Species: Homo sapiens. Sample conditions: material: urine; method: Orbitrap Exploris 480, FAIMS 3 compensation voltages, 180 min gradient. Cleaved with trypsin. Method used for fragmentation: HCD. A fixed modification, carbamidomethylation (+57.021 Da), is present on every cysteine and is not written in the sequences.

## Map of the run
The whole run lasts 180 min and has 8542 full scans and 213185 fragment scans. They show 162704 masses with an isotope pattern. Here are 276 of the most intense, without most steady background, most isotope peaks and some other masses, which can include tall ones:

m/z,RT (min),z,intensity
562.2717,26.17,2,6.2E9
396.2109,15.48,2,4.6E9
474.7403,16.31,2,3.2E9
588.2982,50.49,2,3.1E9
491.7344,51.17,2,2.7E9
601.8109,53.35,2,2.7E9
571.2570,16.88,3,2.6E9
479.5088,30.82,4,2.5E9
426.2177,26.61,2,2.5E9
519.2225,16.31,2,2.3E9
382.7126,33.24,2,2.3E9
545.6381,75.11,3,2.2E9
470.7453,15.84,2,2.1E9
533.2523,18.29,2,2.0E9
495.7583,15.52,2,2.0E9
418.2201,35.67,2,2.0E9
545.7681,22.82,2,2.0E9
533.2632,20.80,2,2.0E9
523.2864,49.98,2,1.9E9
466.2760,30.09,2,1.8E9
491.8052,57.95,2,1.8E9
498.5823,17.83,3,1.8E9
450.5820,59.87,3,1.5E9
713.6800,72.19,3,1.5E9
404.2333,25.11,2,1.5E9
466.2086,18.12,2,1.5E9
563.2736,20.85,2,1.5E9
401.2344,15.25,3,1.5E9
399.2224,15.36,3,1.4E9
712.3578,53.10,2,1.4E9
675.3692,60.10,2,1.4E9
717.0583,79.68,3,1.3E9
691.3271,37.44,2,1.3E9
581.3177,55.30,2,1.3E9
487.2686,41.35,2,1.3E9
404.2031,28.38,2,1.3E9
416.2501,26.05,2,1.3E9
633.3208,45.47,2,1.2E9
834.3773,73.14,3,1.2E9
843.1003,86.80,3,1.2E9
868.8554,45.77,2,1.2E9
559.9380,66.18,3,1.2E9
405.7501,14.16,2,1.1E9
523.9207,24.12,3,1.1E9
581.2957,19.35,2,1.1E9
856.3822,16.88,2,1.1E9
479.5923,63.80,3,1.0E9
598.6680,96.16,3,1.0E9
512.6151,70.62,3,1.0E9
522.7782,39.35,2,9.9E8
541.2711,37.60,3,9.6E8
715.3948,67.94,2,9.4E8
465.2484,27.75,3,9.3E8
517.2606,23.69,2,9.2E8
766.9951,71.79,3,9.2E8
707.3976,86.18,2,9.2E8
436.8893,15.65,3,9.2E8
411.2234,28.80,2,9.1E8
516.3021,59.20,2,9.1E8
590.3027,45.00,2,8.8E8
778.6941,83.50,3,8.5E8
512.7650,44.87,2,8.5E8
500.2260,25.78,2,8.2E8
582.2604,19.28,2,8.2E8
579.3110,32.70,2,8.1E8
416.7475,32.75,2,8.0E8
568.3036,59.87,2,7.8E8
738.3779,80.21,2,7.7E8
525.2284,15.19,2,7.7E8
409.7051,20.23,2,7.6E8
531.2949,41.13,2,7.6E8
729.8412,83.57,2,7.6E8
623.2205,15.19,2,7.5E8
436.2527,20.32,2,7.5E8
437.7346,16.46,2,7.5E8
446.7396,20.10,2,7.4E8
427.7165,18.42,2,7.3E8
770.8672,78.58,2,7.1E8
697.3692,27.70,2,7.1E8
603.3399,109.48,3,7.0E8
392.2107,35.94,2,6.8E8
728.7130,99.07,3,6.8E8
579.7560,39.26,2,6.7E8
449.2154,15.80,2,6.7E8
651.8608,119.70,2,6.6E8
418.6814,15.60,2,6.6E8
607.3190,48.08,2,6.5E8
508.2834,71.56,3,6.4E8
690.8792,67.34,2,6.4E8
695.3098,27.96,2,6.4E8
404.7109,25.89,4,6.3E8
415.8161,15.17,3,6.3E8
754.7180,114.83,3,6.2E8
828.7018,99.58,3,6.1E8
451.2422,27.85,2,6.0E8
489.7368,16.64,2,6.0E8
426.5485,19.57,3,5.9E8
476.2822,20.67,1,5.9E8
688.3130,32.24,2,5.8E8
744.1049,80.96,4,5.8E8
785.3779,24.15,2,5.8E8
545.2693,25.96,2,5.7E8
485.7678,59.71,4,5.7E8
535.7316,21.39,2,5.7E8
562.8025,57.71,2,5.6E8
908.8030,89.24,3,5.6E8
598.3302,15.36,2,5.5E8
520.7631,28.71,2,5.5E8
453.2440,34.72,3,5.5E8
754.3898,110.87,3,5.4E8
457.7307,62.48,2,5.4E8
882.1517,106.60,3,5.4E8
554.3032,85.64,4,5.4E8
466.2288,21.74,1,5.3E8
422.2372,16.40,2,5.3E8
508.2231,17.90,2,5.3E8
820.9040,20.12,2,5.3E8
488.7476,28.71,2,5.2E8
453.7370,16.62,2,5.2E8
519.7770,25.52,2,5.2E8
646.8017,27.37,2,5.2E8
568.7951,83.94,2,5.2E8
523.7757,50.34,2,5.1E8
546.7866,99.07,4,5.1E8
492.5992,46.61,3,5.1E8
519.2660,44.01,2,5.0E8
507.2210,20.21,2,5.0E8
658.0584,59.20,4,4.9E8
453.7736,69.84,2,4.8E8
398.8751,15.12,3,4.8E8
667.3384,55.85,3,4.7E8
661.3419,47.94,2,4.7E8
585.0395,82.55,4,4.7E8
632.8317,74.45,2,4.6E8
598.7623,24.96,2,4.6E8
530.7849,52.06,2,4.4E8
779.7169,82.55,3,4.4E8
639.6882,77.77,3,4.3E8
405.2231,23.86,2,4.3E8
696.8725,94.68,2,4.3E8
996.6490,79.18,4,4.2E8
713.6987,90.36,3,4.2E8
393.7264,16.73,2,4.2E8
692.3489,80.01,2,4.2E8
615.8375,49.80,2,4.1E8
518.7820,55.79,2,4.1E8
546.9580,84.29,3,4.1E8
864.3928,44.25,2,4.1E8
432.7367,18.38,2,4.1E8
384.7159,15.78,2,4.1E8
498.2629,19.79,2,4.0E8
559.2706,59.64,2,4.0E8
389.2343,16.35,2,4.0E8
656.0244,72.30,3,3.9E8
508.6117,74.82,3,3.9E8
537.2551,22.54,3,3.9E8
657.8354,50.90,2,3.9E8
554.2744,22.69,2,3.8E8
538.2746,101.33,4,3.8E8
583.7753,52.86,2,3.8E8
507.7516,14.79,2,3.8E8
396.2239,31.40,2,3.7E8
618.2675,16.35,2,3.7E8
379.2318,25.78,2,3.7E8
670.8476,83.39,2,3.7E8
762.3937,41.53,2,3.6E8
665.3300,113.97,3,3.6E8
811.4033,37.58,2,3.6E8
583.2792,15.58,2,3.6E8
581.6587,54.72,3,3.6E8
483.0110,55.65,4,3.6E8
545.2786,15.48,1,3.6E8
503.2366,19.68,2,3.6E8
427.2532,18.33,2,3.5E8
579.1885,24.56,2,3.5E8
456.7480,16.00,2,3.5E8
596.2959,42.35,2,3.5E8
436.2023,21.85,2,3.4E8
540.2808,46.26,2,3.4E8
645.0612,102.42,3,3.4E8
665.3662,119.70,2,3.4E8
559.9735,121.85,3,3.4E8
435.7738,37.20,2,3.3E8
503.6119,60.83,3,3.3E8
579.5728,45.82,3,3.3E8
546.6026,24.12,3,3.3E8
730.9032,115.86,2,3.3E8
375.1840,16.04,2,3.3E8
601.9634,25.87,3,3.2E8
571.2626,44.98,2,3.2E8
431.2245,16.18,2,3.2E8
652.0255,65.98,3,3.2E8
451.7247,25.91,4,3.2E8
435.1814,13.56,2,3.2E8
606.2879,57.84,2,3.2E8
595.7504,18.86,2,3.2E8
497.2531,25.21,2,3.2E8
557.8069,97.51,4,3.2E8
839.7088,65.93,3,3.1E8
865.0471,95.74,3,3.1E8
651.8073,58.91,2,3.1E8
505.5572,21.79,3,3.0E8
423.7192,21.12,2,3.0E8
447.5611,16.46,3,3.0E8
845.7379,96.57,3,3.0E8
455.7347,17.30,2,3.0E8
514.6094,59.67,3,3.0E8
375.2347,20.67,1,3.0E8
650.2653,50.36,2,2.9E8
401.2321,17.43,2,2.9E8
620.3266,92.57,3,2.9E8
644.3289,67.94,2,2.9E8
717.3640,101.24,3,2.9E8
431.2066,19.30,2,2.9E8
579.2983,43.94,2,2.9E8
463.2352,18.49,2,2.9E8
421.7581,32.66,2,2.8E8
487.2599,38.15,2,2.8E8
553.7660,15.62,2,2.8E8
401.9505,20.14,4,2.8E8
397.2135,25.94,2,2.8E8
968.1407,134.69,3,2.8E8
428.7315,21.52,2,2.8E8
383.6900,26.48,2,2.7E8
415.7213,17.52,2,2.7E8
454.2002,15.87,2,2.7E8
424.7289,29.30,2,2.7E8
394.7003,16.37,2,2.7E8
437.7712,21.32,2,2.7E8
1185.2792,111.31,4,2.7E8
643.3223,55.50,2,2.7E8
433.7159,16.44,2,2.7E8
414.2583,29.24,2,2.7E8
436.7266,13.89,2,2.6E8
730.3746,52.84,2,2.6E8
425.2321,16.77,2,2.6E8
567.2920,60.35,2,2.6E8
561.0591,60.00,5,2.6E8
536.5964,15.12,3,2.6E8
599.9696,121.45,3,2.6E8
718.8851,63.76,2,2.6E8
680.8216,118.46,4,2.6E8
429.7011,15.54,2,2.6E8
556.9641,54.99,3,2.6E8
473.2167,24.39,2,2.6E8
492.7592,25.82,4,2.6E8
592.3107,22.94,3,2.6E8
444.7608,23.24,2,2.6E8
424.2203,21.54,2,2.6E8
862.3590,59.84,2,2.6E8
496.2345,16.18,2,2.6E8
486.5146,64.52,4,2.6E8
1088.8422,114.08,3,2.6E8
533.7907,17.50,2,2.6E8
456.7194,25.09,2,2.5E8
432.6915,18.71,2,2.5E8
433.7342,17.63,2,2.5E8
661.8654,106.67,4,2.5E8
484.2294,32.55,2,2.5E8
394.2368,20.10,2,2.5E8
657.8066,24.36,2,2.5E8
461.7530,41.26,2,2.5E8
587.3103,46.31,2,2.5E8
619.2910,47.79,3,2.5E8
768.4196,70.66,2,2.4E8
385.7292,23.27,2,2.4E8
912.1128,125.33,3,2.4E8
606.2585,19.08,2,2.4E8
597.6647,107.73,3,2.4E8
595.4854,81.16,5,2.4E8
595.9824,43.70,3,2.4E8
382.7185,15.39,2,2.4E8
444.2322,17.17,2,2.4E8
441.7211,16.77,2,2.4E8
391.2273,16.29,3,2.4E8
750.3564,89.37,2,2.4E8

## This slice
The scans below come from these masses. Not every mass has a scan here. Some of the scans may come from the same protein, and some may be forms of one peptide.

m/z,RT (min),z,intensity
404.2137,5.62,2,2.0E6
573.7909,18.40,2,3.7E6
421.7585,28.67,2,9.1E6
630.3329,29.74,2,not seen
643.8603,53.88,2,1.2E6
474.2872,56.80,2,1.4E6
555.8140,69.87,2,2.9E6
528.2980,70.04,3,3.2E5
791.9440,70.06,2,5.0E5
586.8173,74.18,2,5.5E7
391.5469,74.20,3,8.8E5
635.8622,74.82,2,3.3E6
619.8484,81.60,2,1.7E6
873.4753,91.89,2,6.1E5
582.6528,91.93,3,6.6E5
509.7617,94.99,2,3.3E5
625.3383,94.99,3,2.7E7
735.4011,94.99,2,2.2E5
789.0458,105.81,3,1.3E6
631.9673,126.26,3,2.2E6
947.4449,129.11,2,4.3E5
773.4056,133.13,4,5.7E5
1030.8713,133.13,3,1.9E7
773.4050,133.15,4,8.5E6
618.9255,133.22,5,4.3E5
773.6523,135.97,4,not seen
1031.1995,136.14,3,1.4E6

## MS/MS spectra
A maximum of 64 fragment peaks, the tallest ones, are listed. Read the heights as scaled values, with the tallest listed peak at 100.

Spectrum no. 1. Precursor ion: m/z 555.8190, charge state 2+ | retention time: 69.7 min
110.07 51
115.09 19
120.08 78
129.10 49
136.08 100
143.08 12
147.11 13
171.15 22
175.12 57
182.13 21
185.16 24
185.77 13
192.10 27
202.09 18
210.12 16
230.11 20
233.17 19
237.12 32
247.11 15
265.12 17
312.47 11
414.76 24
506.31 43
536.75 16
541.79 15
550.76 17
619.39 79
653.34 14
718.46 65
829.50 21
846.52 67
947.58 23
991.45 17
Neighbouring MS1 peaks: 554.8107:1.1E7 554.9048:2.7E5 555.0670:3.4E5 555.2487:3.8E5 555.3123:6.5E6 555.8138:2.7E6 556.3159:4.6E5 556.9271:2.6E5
Rank 1: YTQVIFLAR
Estimated confidence: 99%
From: Lysosomal alpha-glucosidase (GAA, P10253)
Assigned peaks: 120.08: immonium F, 136.08: immonium Y, 175.12: y1, 230.11: int. TQ, 237.12: a2, 247.11: b2-H2O, 265.12: b2, 506.31: y4, 619.39: y5, 718.46: y6, 829.50: y7-NH3, 846.52: y7, 947.58: y8

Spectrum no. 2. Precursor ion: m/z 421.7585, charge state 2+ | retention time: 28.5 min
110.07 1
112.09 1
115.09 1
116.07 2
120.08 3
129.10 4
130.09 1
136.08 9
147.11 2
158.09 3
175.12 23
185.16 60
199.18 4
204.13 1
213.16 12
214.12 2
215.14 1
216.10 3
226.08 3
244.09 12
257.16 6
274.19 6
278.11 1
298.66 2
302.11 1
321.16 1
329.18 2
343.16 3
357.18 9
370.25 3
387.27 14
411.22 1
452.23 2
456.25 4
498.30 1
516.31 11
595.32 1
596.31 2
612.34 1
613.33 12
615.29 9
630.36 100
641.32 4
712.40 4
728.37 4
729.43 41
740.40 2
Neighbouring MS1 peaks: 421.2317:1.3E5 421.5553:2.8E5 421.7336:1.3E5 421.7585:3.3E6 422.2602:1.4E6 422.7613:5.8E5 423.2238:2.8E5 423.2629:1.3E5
Rank 1: IVNELVR
Estimated confidence: 99%
From: Lysosomal alpha-glucosidase (GAA, P10253)
Assigned peaks: 112.09: immonium R-NH3, 158.09: y1-NH3, 175.12: y1, 185.16: a2, 213.16: b2, 214.12: int. VN, 216.10: int. NE-CO, 226.08: int. NE-H2O, 244.09: int. NE, 257.16: y2-NH3, 274.19: y2, 343.16: int. VNE, 357.18: int. NEL, 370.25: y3-NH3, 387.27: y3, 456.25: b4, 498.30: y4-H2O, 516.31: y4, 612.34: y5-H2O, 613.33: y5-NH3, 630.36: y5, 712.40: y6-NH3, 729.43: y6

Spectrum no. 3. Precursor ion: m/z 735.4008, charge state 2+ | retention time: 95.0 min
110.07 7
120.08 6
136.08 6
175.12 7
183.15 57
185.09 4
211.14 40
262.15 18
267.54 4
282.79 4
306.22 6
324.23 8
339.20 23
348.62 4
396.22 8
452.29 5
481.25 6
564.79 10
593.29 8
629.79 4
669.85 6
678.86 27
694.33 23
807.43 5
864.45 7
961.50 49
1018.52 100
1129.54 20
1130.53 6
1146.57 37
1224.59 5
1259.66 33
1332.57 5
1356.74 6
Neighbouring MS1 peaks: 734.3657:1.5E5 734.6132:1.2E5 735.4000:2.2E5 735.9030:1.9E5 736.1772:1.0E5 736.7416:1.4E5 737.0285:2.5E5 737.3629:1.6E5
Rank 1: IPLQGPGLTTTESR
Estimated confidence: 99%
From: Lysosomal alpha-glucosidase (GAA, P10253)
Assigned peaks: 175.12: y1, 183.15: a2, 211.14: b2, 262.15: y2, 306.22: b3-H2O, 324.23: b3, 339.20: int. PLQ, 396.22: int. PLQG, 452.29: b4, 481.25: y9++, 564.79: y11-H2O++, 593.29: y5, 669.85: y13-H2O++, 678.86: y13++, 694.33: y6, 807.43: y7, 864.45: y8, 961.50: y9, 1018.52: y10, 1129.54: y11-NH3, 1146.57: y11, 1259.66: y12

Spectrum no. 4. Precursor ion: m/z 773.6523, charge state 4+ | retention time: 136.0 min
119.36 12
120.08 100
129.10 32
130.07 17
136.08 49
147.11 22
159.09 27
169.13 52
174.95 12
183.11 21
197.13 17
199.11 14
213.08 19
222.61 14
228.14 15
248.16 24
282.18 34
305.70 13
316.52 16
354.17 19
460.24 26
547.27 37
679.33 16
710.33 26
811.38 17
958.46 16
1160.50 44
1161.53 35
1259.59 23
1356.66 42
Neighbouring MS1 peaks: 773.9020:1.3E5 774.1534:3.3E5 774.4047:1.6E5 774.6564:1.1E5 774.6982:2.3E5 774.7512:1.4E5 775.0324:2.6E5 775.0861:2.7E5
Rank 1: VTVLGVATAPQQVLSN[+0.9840]GVPVSN[+0.9840]FTYSPDTK
Estimated confidence: 80%
From: Lysosomal alpha-glucosidase (GAA, P10253), if the peptide is right
Assigned peaks: 120.08: immonium F, 129.10: y1-H2O, 136.08: immonium Y, 147.11: y1, 169.13: int. VP-CO, 183.11: b2-H2O, 197.13: int. VP, 228.14: int. QV, 248.16: y2, 282.18: b3-H2O, 460.24: y4, 547.27: y5, 710.33: y6, 811.38: y7, 958.46: y8, 1160.50: y10, 1259.59: y11, 1356.66: y12

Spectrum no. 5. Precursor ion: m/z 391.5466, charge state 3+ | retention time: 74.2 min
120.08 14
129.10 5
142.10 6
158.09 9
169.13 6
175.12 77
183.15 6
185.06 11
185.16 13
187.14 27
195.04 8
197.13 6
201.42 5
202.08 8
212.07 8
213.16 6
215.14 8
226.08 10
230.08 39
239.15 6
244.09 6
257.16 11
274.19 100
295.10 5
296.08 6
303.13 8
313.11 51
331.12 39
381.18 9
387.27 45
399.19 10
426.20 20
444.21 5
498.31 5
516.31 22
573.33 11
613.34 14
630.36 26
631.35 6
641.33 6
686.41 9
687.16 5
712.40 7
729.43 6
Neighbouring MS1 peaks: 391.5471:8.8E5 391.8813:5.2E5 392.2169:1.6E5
Compared with scan 2, the neutral mass is about 330.12 Da heavier. Shared peaks include scan 2's y1, y2, y3, y4, y5 and y6.
Rank 1: N[+0.9840]NTIVNELVR
Estimated confidence: 85%
Close rivals: NN[+0.9840]TIVNELVR - 15%
From: Lysosomal alpha-glucosidase (GAA, P10253)
Assigned peaks, assuming the first: 158.09: y1-NH3, 175.12: y1, 185.16: int. IV-CO, 187.14: int. TI-CO, 197.13: int. TI-H2O, 202.08: a2, 212.07: b2-H2O, 213.16: int. IV, 215.14: int. TI, 226.08: int. NE-H2O, 230.08: b2, 244.09: int. NE, 257.16: y2-NH3, 274.19: y2, 303.13: a3, 313.11: b3-H2O, 331.12: b3, 387.27: y3, 426.20: b4-H2O, 444.21: b4, 498.31: y4-H2O, 516.31: y4, 613.34: y5-NH3, 630.36: y5, 712.40: y6-NH3, 729.43: y6

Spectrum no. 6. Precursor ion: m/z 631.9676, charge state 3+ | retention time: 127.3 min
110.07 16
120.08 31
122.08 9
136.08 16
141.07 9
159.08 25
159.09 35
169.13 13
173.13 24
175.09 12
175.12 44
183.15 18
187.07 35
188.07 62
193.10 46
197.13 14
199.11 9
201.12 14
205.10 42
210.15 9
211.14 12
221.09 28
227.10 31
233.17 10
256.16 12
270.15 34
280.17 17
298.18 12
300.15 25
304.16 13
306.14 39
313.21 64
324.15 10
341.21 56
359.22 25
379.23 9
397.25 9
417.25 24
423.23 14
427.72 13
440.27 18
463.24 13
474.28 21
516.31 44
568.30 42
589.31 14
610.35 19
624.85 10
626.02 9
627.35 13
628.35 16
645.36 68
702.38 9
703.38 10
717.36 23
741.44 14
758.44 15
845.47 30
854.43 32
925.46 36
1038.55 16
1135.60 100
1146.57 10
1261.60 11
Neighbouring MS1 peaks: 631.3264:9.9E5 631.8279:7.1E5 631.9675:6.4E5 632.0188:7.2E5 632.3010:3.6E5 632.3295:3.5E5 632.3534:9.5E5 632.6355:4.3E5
Rank 1: GELFWDDGESLEVLER
Estimated confidence: 99%
From: Lysosomal alpha-glucosidase (GAA, P10253)
Assigned peaks: 120.08: immonium F, 159.08: a2, 159.09: immonium W, 175.12: y1, 187.07: b2, 300.15: b3, 304.16: y2, 417.25: y3, 516.31: y4, 627.35: y5-H2O, 645.36: y5, 758.44: y6, 845.47: y7, 854.43: y14++, 1146.57: y10, 1261.60: y11

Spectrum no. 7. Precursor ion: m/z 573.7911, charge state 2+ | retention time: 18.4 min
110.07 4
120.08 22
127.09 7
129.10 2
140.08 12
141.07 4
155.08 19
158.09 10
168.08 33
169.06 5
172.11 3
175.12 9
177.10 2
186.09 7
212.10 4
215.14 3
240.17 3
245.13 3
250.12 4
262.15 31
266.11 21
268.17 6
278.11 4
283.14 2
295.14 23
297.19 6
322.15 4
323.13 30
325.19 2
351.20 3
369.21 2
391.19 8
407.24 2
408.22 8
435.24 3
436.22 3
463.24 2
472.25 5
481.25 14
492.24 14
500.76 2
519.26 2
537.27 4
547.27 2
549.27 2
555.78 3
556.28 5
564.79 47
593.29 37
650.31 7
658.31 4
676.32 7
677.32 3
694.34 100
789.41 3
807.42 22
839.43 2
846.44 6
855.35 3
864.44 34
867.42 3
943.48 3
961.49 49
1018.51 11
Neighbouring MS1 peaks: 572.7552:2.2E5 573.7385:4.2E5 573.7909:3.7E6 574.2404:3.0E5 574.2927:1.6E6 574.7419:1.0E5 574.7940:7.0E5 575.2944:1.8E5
Compared with scan 3, this peptide measures about 323.22 Da lighter. The peaks in common include that scan's y2, y5, y6, y7, y8, y9, y9++ and y10.
Rank 1: QGPGLTTTESR
Estimated confidence: 99%
From: Lysosomal alpha-glucosidase (GAA, P10253)
Assigned peaks: 127.09: int. GP-CO, 155.08: int. GP, 158.09: a2, 168.08: b2-H2O, 169.06: b2-NH3, 175.12: y1, 186.09: b2, 212.10: int. GPG, 215.14: int. LT, 245.13: y2-NH3, 262.15: y2, 266.11: b3-NH3, 268.17: int. PGL, 283.14: b3, 322.15: b4-H2O, 323.13: b4-NH3, 325.19: int. GPGL, 369.21: int. PGLT, 391.19: y3, 435.24: b5-H2O, 436.22: b5-NH3, 472.25: y9-H2O++, 481.25: y9++, 492.24: y4, 500.76: y10-H2O++, 537.27: b6-NH3, 564.79: prec-H2O++, 593.29: y5, 676.32: y6-H2O, 694.34: y6, 789.41: y7-H2O, 807.42: y7, 846.44: y8-H2O, 864.44: y8, 867.42: b9-H2O, 943.48: y9-H2O, 961.49: y9, 1018.51: y10

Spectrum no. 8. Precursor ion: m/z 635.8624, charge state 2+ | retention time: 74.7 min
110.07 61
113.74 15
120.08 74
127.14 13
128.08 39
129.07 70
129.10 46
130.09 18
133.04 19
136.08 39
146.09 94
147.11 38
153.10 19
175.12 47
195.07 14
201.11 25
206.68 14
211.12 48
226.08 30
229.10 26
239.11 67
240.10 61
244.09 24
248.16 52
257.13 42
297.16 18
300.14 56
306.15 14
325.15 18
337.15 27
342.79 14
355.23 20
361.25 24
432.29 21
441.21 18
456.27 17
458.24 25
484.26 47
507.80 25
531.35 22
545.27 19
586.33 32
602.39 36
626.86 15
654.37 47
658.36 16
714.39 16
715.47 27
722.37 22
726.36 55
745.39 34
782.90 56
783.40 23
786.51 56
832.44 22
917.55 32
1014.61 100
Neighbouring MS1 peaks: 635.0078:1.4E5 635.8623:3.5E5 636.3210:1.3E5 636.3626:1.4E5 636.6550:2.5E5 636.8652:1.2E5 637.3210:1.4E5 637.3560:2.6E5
Rank 1: QQPMALAVALTK
Estimated confidence: 99%
From: Lysosomal alpha-glucosidase (GAA, P10253)
Assigned peaks: 129.10: y1-H2O, 130.09: y1-NH3, 147.11: y1, 239.11: b2-H2O, 240.10: b2-NH3, 248.16: y2, 257.13: b2, 300.14: int. PMA, 337.15: b3-NH3, 355.23: int. ALAV, 361.25: y3, 432.29: y4, 484.26: int. PMALA, 507.80: y10++, 531.35: y5, 602.39: y6, 626.86: prec-H2O++, 715.47: y7, 722.37: b7-H2O, 786.51: y8, 917.55: y9, 1014.61: y10

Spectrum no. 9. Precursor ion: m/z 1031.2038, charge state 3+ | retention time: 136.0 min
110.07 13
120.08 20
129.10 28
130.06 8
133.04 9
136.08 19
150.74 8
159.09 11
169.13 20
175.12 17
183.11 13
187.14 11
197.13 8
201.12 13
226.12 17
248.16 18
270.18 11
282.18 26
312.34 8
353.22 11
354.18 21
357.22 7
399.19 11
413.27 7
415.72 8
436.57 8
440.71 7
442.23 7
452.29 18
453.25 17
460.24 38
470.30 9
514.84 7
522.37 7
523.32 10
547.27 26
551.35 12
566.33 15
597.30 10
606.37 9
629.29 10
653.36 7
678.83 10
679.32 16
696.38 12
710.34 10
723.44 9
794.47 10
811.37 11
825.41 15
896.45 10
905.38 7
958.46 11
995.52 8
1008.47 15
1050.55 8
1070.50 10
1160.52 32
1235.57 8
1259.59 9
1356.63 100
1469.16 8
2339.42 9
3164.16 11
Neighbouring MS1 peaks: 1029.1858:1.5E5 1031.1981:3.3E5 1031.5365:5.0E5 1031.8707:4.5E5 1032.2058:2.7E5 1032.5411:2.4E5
Rank 1: VTVLGVATAPQQVLSNGVPVSN[+0.9840]FTYSPDTK picked at isotope +1
Estimated confidence: 80%
Close rivals: VTVLGVATAPQQVLSN[+0.9840]GVPVSN[+0.9840]FTYSPDTK - 10%
From: Lysosomal alpha-glucosidase (GAA, P10253)
Assigned peaks, assuming the first: 120.08: immonium F, 129.10: y1-H2O, 136.08: immonium Y, 169.13: int. VP-CO, 183.11: b2-H2O, 197.13: int. VP, 201.12: b2, 226.12: int. PQ, 248.16: y2, 270.18: int. VLG, 282.18: b3-H2O, 353.22: int. GVPV, 354.18: int. PQQ, 399.19: int. PVSN[+0.9840], 442.23: y4-H2O, 452.29: b5-H2O, 453.25: int. PQQV, 460.24: y4, 470.30: b5, 547.27: y5, 551.35: b6-H2O, 678.83: y12++, 710.34: y6, 723.44: b8-H2O, 794.47: b9-H2O, 811.37: y7, 958.46: y8, 1160.52: y10, 1259.59: y11, 1356.63: y12

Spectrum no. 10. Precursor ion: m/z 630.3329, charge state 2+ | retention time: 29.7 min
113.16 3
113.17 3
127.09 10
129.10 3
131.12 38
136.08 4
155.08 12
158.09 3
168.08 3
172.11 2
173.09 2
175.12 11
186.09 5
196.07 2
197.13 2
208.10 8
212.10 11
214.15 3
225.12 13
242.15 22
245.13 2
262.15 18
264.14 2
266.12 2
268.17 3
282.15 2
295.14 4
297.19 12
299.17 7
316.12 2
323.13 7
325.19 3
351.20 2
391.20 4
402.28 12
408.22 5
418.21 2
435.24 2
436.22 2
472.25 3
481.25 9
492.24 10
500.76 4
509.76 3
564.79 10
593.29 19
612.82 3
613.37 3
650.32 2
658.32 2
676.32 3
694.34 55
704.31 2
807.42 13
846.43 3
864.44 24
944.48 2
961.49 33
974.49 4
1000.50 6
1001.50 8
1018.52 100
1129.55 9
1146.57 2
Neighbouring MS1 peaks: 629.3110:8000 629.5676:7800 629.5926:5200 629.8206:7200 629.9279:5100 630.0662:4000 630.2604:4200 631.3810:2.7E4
Relative to scan 7, this peptide measures about 113.08 Da heavier. Recurring here: scan 7's y4, y5, y6, y7, y8, y9, y9++ and y10. Moved by the same mass: that scan's b2 to 299.17 (b3 here).
Rank 1: LQGPGLTTTESR
Estimated confidence: 99%
From: Lysosomal alpha-glucosidase (GAA, P10253)
Assigned peaks: 127.09: int. GP-CO, 155.08: int. GP, 158.09: y1-NH3, 175.12: y1, 186.09: int. QG, 212.10: int. GPG, 214.15: a2, 225.12: b2-NH3, 242.15: b2, 245.13: y2-NH3, 262.15: y2, 268.17: int. PGL, 282.15: b3-NH3, 299.17: b3, 325.19: int. GPGL, 391.20: y3, 435.24: b5-H2O, 436.22: b5-NH3, 472.25: y9-H2O++, 481.25: y9++, 492.24: y4, 500.76: y10-H2O++, 509.76: y10++, 564.79: y11-H2O++, 593.29: y5, 676.32: y6-H2O, 694.34: y6, 807.42: y7, 846.43: y8-H2O, 864.44: y8, 961.49: y9, 1000.50: y10-H2O, 1018.52: y10, 1129.55: y11-NH3, 1146.57: y11

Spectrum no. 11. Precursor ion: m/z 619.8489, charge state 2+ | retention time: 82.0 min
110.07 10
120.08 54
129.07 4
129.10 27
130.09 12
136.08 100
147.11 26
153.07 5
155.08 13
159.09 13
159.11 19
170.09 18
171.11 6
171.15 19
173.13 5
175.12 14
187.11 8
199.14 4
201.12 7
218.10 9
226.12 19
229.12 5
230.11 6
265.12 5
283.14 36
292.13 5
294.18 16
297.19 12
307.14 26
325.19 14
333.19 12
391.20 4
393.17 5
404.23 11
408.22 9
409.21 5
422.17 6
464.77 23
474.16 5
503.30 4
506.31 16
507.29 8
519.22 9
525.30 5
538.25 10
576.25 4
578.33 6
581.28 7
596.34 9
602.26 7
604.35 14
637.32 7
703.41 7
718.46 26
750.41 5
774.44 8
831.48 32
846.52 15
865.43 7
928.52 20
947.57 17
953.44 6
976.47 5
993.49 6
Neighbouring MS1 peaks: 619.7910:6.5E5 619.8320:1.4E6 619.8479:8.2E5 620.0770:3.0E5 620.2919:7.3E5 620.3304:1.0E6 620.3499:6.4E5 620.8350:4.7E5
Compared with scan 1, the neutral mass is about 128.06 Da heavier. Shared peaks include that scan's y1, y4, y6, y7 and y8. Moved by the same mass: that scan's b2 to 393.17 (b4 here).
Rank 1: GAYTQVIFLAR
Estimated confidence: 99%
From: Lysosomal alpha-glucosidase (GAA, P10253)
Assigned peaks: 120.08: immonium F, 129.07: b2, 136.08: immonium Y, 175.12: y1, 292.13: b3, 393.17: b4, 506.31: y4, 718.46: y6, 846.52: y7, 947.57: y8
Likely interfering peptide: NMQDLVEDFK [z=2] - 147.11: y1, 294.18: y2, 602.26: b5, 637.32: y5, 865.43: y7, 993.49: y8

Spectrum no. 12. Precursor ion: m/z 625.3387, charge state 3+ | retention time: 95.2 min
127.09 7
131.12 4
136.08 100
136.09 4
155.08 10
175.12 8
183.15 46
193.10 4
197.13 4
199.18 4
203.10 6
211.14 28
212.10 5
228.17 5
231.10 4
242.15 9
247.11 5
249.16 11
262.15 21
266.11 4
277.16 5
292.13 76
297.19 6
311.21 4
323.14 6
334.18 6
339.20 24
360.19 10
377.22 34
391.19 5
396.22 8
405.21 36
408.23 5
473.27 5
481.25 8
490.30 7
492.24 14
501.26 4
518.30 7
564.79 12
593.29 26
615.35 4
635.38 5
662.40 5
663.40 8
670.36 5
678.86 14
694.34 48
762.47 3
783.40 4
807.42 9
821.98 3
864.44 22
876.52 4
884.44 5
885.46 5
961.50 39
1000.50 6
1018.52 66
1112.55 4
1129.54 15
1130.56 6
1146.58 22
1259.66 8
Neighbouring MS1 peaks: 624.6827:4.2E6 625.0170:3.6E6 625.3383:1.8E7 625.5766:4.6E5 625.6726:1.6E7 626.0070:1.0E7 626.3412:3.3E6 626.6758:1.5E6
Relative to scan 3, the neutral mass is about 404.21 Da heavier. The two peak together, so the shorter may have broken off the longer in the ion source. Recurring here: scan 3's y7, y8, y9, y9++, y10, y11, y12 and y13++. Moved by the same mass: scan 3's b2 to 615.35 (b6 here).
Rank 1: AGYIIPLQGPGLTTTESR
Estimated confidence: 99%
From: Lysosomal alpha-glucosidase (GAA, P10253)
Assigned peaks: 127.09: int. GP-CO, 136.08: immonium Y, 155.08: int. GP, 175.12: y1, 183.15: int. IP-CO, 203.10: int. TT, 211.14: int. IP, 212.10: int. GPG, 231.10: int. TE, 242.15: int. LQ, 249.16: int. YI-CO, 262.15: y2, 277.16: int. YI, 292.13: b3, 334.18: int. GYI, 339.20: int. PLQ, 377.22: a4, 391.19: y3, 396.22: int. PLQG, 405.21: b4, 481.25: y9++, 490.30: a5, 492.24: y4, 518.30: b5, 564.79: y11-H2O++, 593.29: y5, 615.35: b6, 678.86: y13++, 694.34: y6, 807.42: y7, 864.44: y8, 961.50: y9, 1000.50: y10-H2O, 1018.52: y10, 1129.54: y11-NH3, 1146.58: y11, 1259.66: y12

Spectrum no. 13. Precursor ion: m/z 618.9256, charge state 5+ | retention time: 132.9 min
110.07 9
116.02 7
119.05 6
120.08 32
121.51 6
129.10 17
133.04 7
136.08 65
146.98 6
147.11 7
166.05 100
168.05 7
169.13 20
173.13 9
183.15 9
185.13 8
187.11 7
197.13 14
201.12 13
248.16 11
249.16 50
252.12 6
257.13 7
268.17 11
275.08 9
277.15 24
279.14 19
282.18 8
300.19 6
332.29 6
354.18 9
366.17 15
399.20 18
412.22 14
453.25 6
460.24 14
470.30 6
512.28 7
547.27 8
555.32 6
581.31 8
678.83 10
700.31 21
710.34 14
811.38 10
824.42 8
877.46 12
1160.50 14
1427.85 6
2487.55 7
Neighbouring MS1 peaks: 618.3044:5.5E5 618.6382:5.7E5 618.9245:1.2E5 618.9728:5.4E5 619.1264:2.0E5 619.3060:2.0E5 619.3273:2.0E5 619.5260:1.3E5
Rank 1: VTVLGVATAPQQVLSNGVPVSN[+0.9840]FTYSPDTK
Estimated confidence: 85%
From: Lysosomal alpha-glucosidase (GAA, P10253)
Assigned peaks: 120.08: immonium F, 129.10: y1-H2O, 136.08: immonium Y, 147.11: y1, 173.13: a2, 201.12: b2, 248.16: y2, 282.18: b3-H2O, 300.19: b3, 354.18: int. PQQ, 460.24: y4, 470.30: b5, 547.27: y5, 678.83: y12++, 710.34: y6, 811.38: y7, 1160.50: y10

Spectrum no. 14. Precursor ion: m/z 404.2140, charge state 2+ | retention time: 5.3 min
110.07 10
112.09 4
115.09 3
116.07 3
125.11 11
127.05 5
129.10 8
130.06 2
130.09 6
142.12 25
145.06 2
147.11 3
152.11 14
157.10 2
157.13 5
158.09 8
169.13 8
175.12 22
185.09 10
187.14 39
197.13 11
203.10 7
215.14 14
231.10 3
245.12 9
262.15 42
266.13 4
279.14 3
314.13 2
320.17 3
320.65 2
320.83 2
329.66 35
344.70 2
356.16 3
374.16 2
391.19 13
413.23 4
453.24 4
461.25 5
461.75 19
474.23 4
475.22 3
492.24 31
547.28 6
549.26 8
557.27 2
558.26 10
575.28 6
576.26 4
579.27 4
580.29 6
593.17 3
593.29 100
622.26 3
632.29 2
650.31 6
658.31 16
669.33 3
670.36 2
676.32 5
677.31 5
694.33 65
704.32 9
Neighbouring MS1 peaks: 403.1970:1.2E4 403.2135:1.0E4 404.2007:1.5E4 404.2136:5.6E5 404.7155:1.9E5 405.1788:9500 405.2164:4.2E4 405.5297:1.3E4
Against scan 7, this peptide measures about 339.15 Da lighter. The peaks in common include that scan's y1, y2, y3, y4, y5 and y6.
Rank 1: LTTTESR
Estimated confidence: 99%
From: Lysosomal alpha-glucosidase (GAA, P10253)
Assigned peaks: 112.09: immonium R-NH3, 158.09: y1-NH3, 175.12: y1, 185.09: int. TT-H2O, 187.14: a2, 197.13: b2-H2O, 203.10: int. TT, 215.14: b2, 231.10: int. TE, 245.12: y2-NH3, 262.15: y2, 374.16: y3-NH3, 391.19: y3, 474.23: y4-H2O, 475.22: y4-NH3, 492.24: y4, 575.28: y5-H2O, 576.26: y5-NH3, 593.29: y5, 676.32: y6-H2O, 677.31: y6-NH3, 694.33: y6

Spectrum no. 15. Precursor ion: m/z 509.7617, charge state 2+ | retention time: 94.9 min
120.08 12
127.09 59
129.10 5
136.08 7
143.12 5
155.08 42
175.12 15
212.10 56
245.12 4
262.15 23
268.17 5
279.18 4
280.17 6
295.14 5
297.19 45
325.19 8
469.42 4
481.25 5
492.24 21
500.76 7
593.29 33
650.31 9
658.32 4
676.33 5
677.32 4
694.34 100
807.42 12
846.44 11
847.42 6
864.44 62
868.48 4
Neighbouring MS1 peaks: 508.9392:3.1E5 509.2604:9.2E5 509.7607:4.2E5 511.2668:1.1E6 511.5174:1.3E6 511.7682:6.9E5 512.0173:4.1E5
Against scan 7, this peptide measures about 128.06 Da lighter. The peaks in common include scan 7's y1, y2, y4, y5, y6, y7, y8 and y9++. Moved by the same mass: scan 7's b3 to 155.08 (b2 here).
Rank 1: GPGLTTTESR
Estimated confidence: 99%
From: Lysosomal alpha-glucosidase (GAA, P10253)
Assigned peaks: 127.09: a2, 155.08: b2, 175.12: y1, 212.10: b3, 245.12: y2-NH3, 262.15: y2, 268.17: int. PGL, 297.19: a4, 325.19: b4, 481.25: y9++, 492.24: y4, 500.76: prec-H2O++, 593.29: y5, 676.33: y6-H2O, 677.32: y6-NH3, 694.34: y6, 807.42: y7, 846.44: y8-H2O, 847.42: y8-NH3, 864.44: y8

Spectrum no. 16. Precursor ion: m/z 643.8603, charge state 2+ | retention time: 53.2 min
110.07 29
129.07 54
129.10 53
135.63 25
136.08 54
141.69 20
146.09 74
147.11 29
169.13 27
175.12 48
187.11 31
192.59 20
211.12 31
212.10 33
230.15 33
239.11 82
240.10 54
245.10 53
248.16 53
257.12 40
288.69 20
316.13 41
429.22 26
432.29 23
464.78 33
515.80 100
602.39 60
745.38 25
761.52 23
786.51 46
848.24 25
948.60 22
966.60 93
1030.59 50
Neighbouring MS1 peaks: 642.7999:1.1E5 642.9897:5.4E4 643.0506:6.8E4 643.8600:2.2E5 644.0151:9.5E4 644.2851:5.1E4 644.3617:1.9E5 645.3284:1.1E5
Compared with scan 8, this peptide measures about 16.00 Da heavier. Shared peaks include that scan's b2, y1, y2, y4, y6 and y8. Moved by the same mass, divided by the ion's charge: scan 8's y10 to 1030.59, y10++ to 515.80.
Rank 1: QQPM[+15.9949]ALAVALTK
Estimated confidence: 99%
From: Lysosomal alpha-glucosidase (GAA, P10253)
Assigned peaks: 129.10: y1-H2O, 147.11: y1, 230.15: y2-H2O, 239.11: b2-H2O, 240.10: b2-NH3, 248.16: y2, 257.12: b2, 316.13: int. PM[+15.9949]A, 429.22: int. PM[+15.9949]AL, 432.29: y4, 515.80: y10++, 602.39: y6, 786.51: y8, 966.60: y10-CH4SO, 1030.59: y10

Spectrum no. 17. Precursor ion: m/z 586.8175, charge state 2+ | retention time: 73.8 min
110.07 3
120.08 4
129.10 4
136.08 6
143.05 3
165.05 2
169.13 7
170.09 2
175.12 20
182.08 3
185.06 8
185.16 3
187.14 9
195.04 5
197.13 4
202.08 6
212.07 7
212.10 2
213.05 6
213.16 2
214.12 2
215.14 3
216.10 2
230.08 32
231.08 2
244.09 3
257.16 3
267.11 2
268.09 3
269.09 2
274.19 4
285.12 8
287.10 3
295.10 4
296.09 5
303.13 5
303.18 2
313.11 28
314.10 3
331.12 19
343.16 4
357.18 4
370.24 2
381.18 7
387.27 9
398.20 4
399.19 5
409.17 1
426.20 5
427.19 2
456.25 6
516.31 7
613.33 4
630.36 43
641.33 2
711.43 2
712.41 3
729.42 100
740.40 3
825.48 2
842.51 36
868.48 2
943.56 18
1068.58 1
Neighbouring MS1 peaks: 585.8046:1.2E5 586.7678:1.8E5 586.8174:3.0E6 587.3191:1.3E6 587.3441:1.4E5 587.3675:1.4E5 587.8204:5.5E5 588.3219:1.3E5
Same neutral mass as scan 5, at another charge and at about the same time. The peaks in common include scan 5's b2, b3, y1, y2, y3, y4, y5 and y6.
Rank 1: N[+0.9840]NTIVNELVR
Estimated confidence: 70%
Close rivals: NN[+0.9840]TIVNELVR - 30%
From: Lysosomal alpha-glucosidase (GAA, P10253)
Assigned peaks, assuming the first: 175.12: y1, 185.16: int. IV-CO, 187.14: int. TI-CO, 197.13: int. TI-H2O, 202.08: a2, 212.07: b2-H2O, 213.05: b2-NH3, 213.16: int. IV, 214.12: int. VN, 215.14: int. TI, 216.10: int. NT, 230.08: b2, 244.09: int. NE, 257.16: y2-NH3, 274.19: y2, 303.13: a3, 313.11: b3-H2O, 314.10: b3-NH3, 331.12: b3, 343.16: int. VNE, 357.18: int. NEL, 370.24: y3-NH3, 387.27: y3, 426.20: b4-H2O, 456.25: int. IVNE, 516.31: y4, 613.33: y5-NH3, 630.36: y5, 712.41: y6-NH3, 729.42: y6, 825.48: y7-NH3, 842.51: y7, 943.56: y8

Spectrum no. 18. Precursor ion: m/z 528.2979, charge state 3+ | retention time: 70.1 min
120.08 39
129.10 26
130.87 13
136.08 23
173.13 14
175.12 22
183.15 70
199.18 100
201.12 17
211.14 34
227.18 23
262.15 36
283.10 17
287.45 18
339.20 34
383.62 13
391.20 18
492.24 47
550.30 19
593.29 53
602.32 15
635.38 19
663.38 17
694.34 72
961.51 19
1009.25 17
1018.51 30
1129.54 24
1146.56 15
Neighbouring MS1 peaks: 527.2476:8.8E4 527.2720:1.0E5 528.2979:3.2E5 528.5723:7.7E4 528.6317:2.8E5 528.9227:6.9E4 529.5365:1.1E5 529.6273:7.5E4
Against scan 3, the neutral mass is about 113.08 Da heavier. Shared peaks include scan 3's y1, y2, y5, y6, y9 and y10.
Rank 1: IIPLQGPGLTTTESR
Estimated confidence: 99%
From: Lysosomal alpha-glucosidase (GAA, P10253)
Assigned peaks: 175.12: y1, 183.15: int. IP-CO, 199.18: a2, 211.14: int. IP, 227.18: b2, 262.15: y2, 339.20: int. PLQ, 391.20: y3, 492.24: y4, 550.30: int. PLQGPG, 593.29: y5, 694.34: y6, 961.51: y9, 1018.51: y10, 1129.54: y11-NH3

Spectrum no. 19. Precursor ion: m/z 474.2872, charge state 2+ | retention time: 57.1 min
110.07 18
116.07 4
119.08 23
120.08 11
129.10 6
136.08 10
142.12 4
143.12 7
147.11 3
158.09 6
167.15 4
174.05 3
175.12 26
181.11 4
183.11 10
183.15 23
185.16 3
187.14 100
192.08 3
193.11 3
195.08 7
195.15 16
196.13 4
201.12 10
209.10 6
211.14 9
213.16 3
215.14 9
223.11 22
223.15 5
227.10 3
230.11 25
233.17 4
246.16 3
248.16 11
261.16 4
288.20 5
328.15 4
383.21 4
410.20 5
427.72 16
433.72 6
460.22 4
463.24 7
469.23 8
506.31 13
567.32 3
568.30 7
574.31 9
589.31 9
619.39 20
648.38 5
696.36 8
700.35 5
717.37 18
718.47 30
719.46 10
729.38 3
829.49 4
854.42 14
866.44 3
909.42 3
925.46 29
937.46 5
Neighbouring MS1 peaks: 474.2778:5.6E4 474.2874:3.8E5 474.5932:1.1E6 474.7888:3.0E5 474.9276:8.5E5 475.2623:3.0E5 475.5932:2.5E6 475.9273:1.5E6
Against scan 1, the neutral mass is about 163.06 Da lighter. Shared peaks include that scan's y1, y4, y5 and y6.
Rank 1: TQVIFLAR
Estimated confidence: 98%
From: Lysosomal alpha-glucosidase (GAA, P10253)
Assigned peaks: 120.08: immonium F, 158.09: y1-NH3, 175.12: y1, 230.11: b2, 246.16: y2, 506.31: y4, 619.39: y5, 718.47: y6, 829.49: y7-NH3

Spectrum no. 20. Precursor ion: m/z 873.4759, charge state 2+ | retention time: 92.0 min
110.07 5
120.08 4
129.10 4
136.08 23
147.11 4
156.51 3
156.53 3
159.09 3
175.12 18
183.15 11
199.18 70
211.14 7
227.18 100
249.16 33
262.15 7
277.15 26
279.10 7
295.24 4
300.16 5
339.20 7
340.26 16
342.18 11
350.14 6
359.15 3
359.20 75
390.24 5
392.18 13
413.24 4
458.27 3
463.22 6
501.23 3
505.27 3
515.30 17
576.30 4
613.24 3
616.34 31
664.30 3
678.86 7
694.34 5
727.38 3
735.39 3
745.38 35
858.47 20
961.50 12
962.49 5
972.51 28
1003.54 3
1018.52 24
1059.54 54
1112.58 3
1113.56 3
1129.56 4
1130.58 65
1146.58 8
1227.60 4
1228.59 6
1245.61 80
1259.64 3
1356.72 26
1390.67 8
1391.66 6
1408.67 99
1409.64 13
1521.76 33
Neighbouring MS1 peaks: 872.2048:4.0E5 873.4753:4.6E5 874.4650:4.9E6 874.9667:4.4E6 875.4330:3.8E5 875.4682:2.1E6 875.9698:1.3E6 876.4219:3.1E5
Against scan 12, this peptide measures about 128.06 Da lighter. Shared peaks include that scan's y1, y2, y6, y9, y10, y11, y12 and y13++. Moved by the same mass: that scan's b4 to 277.15 (b2 here), b5 to 390.24 (b3 here).
Rank 1: YIIPLQGPGLTTTESR
Estimated confidence: 99%
From: Lysosomal alpha-glucosidase (GAA, P10253)
Assigned peaks: 136.08: immonium Y, 175.12: y1, 249.16: a2, 262.15: y2, 277.15: b2, 390.24: b3, 678.86: y13++, 694.34: y6, 735.39: y14++, 961.50: y9, 1018.52: y10, 1129.56: y11-NH3, 1146.58: y11, 1259.64: y12, 1356.72: y13

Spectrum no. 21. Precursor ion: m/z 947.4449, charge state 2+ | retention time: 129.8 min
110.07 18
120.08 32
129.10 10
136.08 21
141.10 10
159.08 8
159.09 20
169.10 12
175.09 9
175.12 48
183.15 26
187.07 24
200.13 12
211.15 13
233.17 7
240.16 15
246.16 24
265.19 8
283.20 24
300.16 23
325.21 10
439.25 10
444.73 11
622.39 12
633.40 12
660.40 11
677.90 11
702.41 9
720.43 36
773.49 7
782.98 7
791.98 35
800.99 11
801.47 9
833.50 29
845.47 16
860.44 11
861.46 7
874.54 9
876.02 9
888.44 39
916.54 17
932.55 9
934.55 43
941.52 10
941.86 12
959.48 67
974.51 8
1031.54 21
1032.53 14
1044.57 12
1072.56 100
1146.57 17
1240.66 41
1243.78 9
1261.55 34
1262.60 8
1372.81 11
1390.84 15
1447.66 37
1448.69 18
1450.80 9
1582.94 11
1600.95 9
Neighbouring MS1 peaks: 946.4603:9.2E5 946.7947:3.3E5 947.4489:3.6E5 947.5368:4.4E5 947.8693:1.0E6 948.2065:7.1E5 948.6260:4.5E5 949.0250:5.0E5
Same neutral mass as scan 6, at another charge, but 2 min later. Shared peaks include scan 6's b2, b3, y1, y7 and y10.
Rank 1: GELFWDDGESLEVLER
Estimated confidence: 99%
From: Lysosomal alpha-glucosidase (GAA, P10253)
Assigned peaks: 120.08: immonium F, 159.08: a2, 159.09: immonium W, 175.12: y1, 187.07: b2, 300.16: b3, 845.47: y7, 974.51: y8, 1031.54: y9, 1146.57: y10, 1447.66: y12

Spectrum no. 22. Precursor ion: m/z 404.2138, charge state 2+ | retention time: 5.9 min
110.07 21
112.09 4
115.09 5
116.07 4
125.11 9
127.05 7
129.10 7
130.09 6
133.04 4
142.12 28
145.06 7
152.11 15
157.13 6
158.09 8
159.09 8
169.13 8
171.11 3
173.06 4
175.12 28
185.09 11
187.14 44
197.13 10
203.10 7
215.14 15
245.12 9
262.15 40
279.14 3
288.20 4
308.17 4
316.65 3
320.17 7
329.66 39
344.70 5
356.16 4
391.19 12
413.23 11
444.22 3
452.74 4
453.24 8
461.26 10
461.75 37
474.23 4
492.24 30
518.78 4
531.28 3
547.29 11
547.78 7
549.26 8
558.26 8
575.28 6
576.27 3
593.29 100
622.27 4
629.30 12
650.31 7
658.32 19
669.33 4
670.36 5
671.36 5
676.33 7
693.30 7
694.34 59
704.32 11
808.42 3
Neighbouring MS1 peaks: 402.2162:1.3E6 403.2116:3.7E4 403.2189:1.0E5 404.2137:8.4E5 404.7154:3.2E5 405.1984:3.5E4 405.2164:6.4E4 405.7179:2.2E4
The same precursor as scan 14. Recurring here: scan 14's b2, y1, y2, y3, y4, y5 and y6.
Rank 1: LTTTESR
Estimated confidence: 99%
From: Lysosomal alpha-glucosidase (GAA, P10253)
Assigned peaks: 112.09: immonium R-NH3, 158.09: y1-NH3, 175.12: y1, 185.09: int. TT-H2O, 187.14: a2, 197.13: b2-H2O, 203.10: int. TT, 215.14: b2, 245.12: y2-NH3, 262.15: y2, 391.19: y3, 474.23: y4-H2O, 492.24: y4, 575.28: y5-H2O, 593.29: y5, 676.33: y6-H2O, 694.34: y6

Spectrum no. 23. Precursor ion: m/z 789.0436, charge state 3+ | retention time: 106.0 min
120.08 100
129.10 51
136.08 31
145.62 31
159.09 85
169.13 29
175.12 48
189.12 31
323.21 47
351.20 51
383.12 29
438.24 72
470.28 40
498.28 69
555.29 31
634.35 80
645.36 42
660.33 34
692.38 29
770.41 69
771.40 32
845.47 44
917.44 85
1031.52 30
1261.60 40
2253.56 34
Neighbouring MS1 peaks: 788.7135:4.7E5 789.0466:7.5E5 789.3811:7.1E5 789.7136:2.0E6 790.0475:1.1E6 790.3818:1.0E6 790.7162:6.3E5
Rank 1: GGEARGELFWDDGESLEVLER picked at isotope +1
Estimated confidence: 90%
From: Lysosomal alpha-glucosidase (GAA, P10253)
Assigned peaks: 120.08: immonium F, 159.09: immonium W, 175.12: y1, 645.36: y5, 845.47: y7, 917.44: b9, 1031.52: y9, 1261.60: y11

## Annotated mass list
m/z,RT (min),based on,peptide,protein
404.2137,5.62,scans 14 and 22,LTTTESR,GAA
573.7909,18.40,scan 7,QGPGLTTTESR,GAA
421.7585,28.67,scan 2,IVNELVR,GAA
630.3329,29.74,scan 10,LQGPGLTTTESR,GAA
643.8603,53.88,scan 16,QQPM[+15.9949]ALAVALTK,GAA
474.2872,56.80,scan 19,TQVIFLAR,GAA
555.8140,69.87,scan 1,YTQVIFLAR,GAA
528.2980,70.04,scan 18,IIPLQGPGLTTTESR,GAA
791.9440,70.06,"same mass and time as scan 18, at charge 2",IIPLQGPGLTTTESR,GAA
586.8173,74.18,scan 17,N[+0.9840]NTIVNELVR (site uncertain),GAA
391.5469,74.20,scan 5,N[+0.9840]NTIVNELVR (site uncertain),GAA
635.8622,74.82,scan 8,QQPMALAVALTK,GAA
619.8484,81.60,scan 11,GAYTQVIFLAR,GAA
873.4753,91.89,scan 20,YIIPLQGPGLTTTESR,GAA
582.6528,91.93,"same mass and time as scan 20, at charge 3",YIIPLQGPGLTTTESR,GAA
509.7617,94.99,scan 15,GPGLTTTESR,GAA
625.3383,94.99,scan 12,AGYIIPLQGPGLTTTESR,GAA
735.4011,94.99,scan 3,IPLQGPGLTTTESR,GAA
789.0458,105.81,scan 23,GGEARGELFWDDGESLEVLER picked at isotope +1,GAA
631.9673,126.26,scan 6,GELFWDDGESLEVLER,GAA
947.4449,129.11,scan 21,GELFWDDGESLEVLER,GAA
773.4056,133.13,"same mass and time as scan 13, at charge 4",VTVLGVATAPQQVLSNGVPVSN[+0.9840]FTYSPDTK,GAA
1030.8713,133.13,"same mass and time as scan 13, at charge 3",VTVLGVATAPQQVLSNGVPVSN[+0.9840]FTYSPDTK,GAA
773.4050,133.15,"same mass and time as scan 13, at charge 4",VTVLGVATAPQQVLSNGVPVSN[+0.9840]FTYSPDTK,GAA
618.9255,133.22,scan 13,VTVLGVATAPQQVLSNGVPVSN[+0.9840]FTYSPDTK,GAA
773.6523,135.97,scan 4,VTVLGVATAPQQVLSN[+0.9840]GVPVSN[+0.9840]FTYSPDTK (uncertain),"GAA, if the peptide is right"
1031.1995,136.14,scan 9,VTVLGVATAPQQVLSNGVPVSN[+0.9840]FTYSPDTK picked at isotope +1 (modification uncertain),GAA

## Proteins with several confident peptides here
- Scans 1, 2, 3, 5, 6, 7, 8, 9, 10, 11, 12, 13, 14, 15, 16, 17, 18, 19, 20, 21, 22 and 23: 17 peptides of Lysosomal alpha-glucosidase (GAA, P10253). These scans cover residues 820-891 and 904-933 of its 952 residues. Scan 4 may belong here too.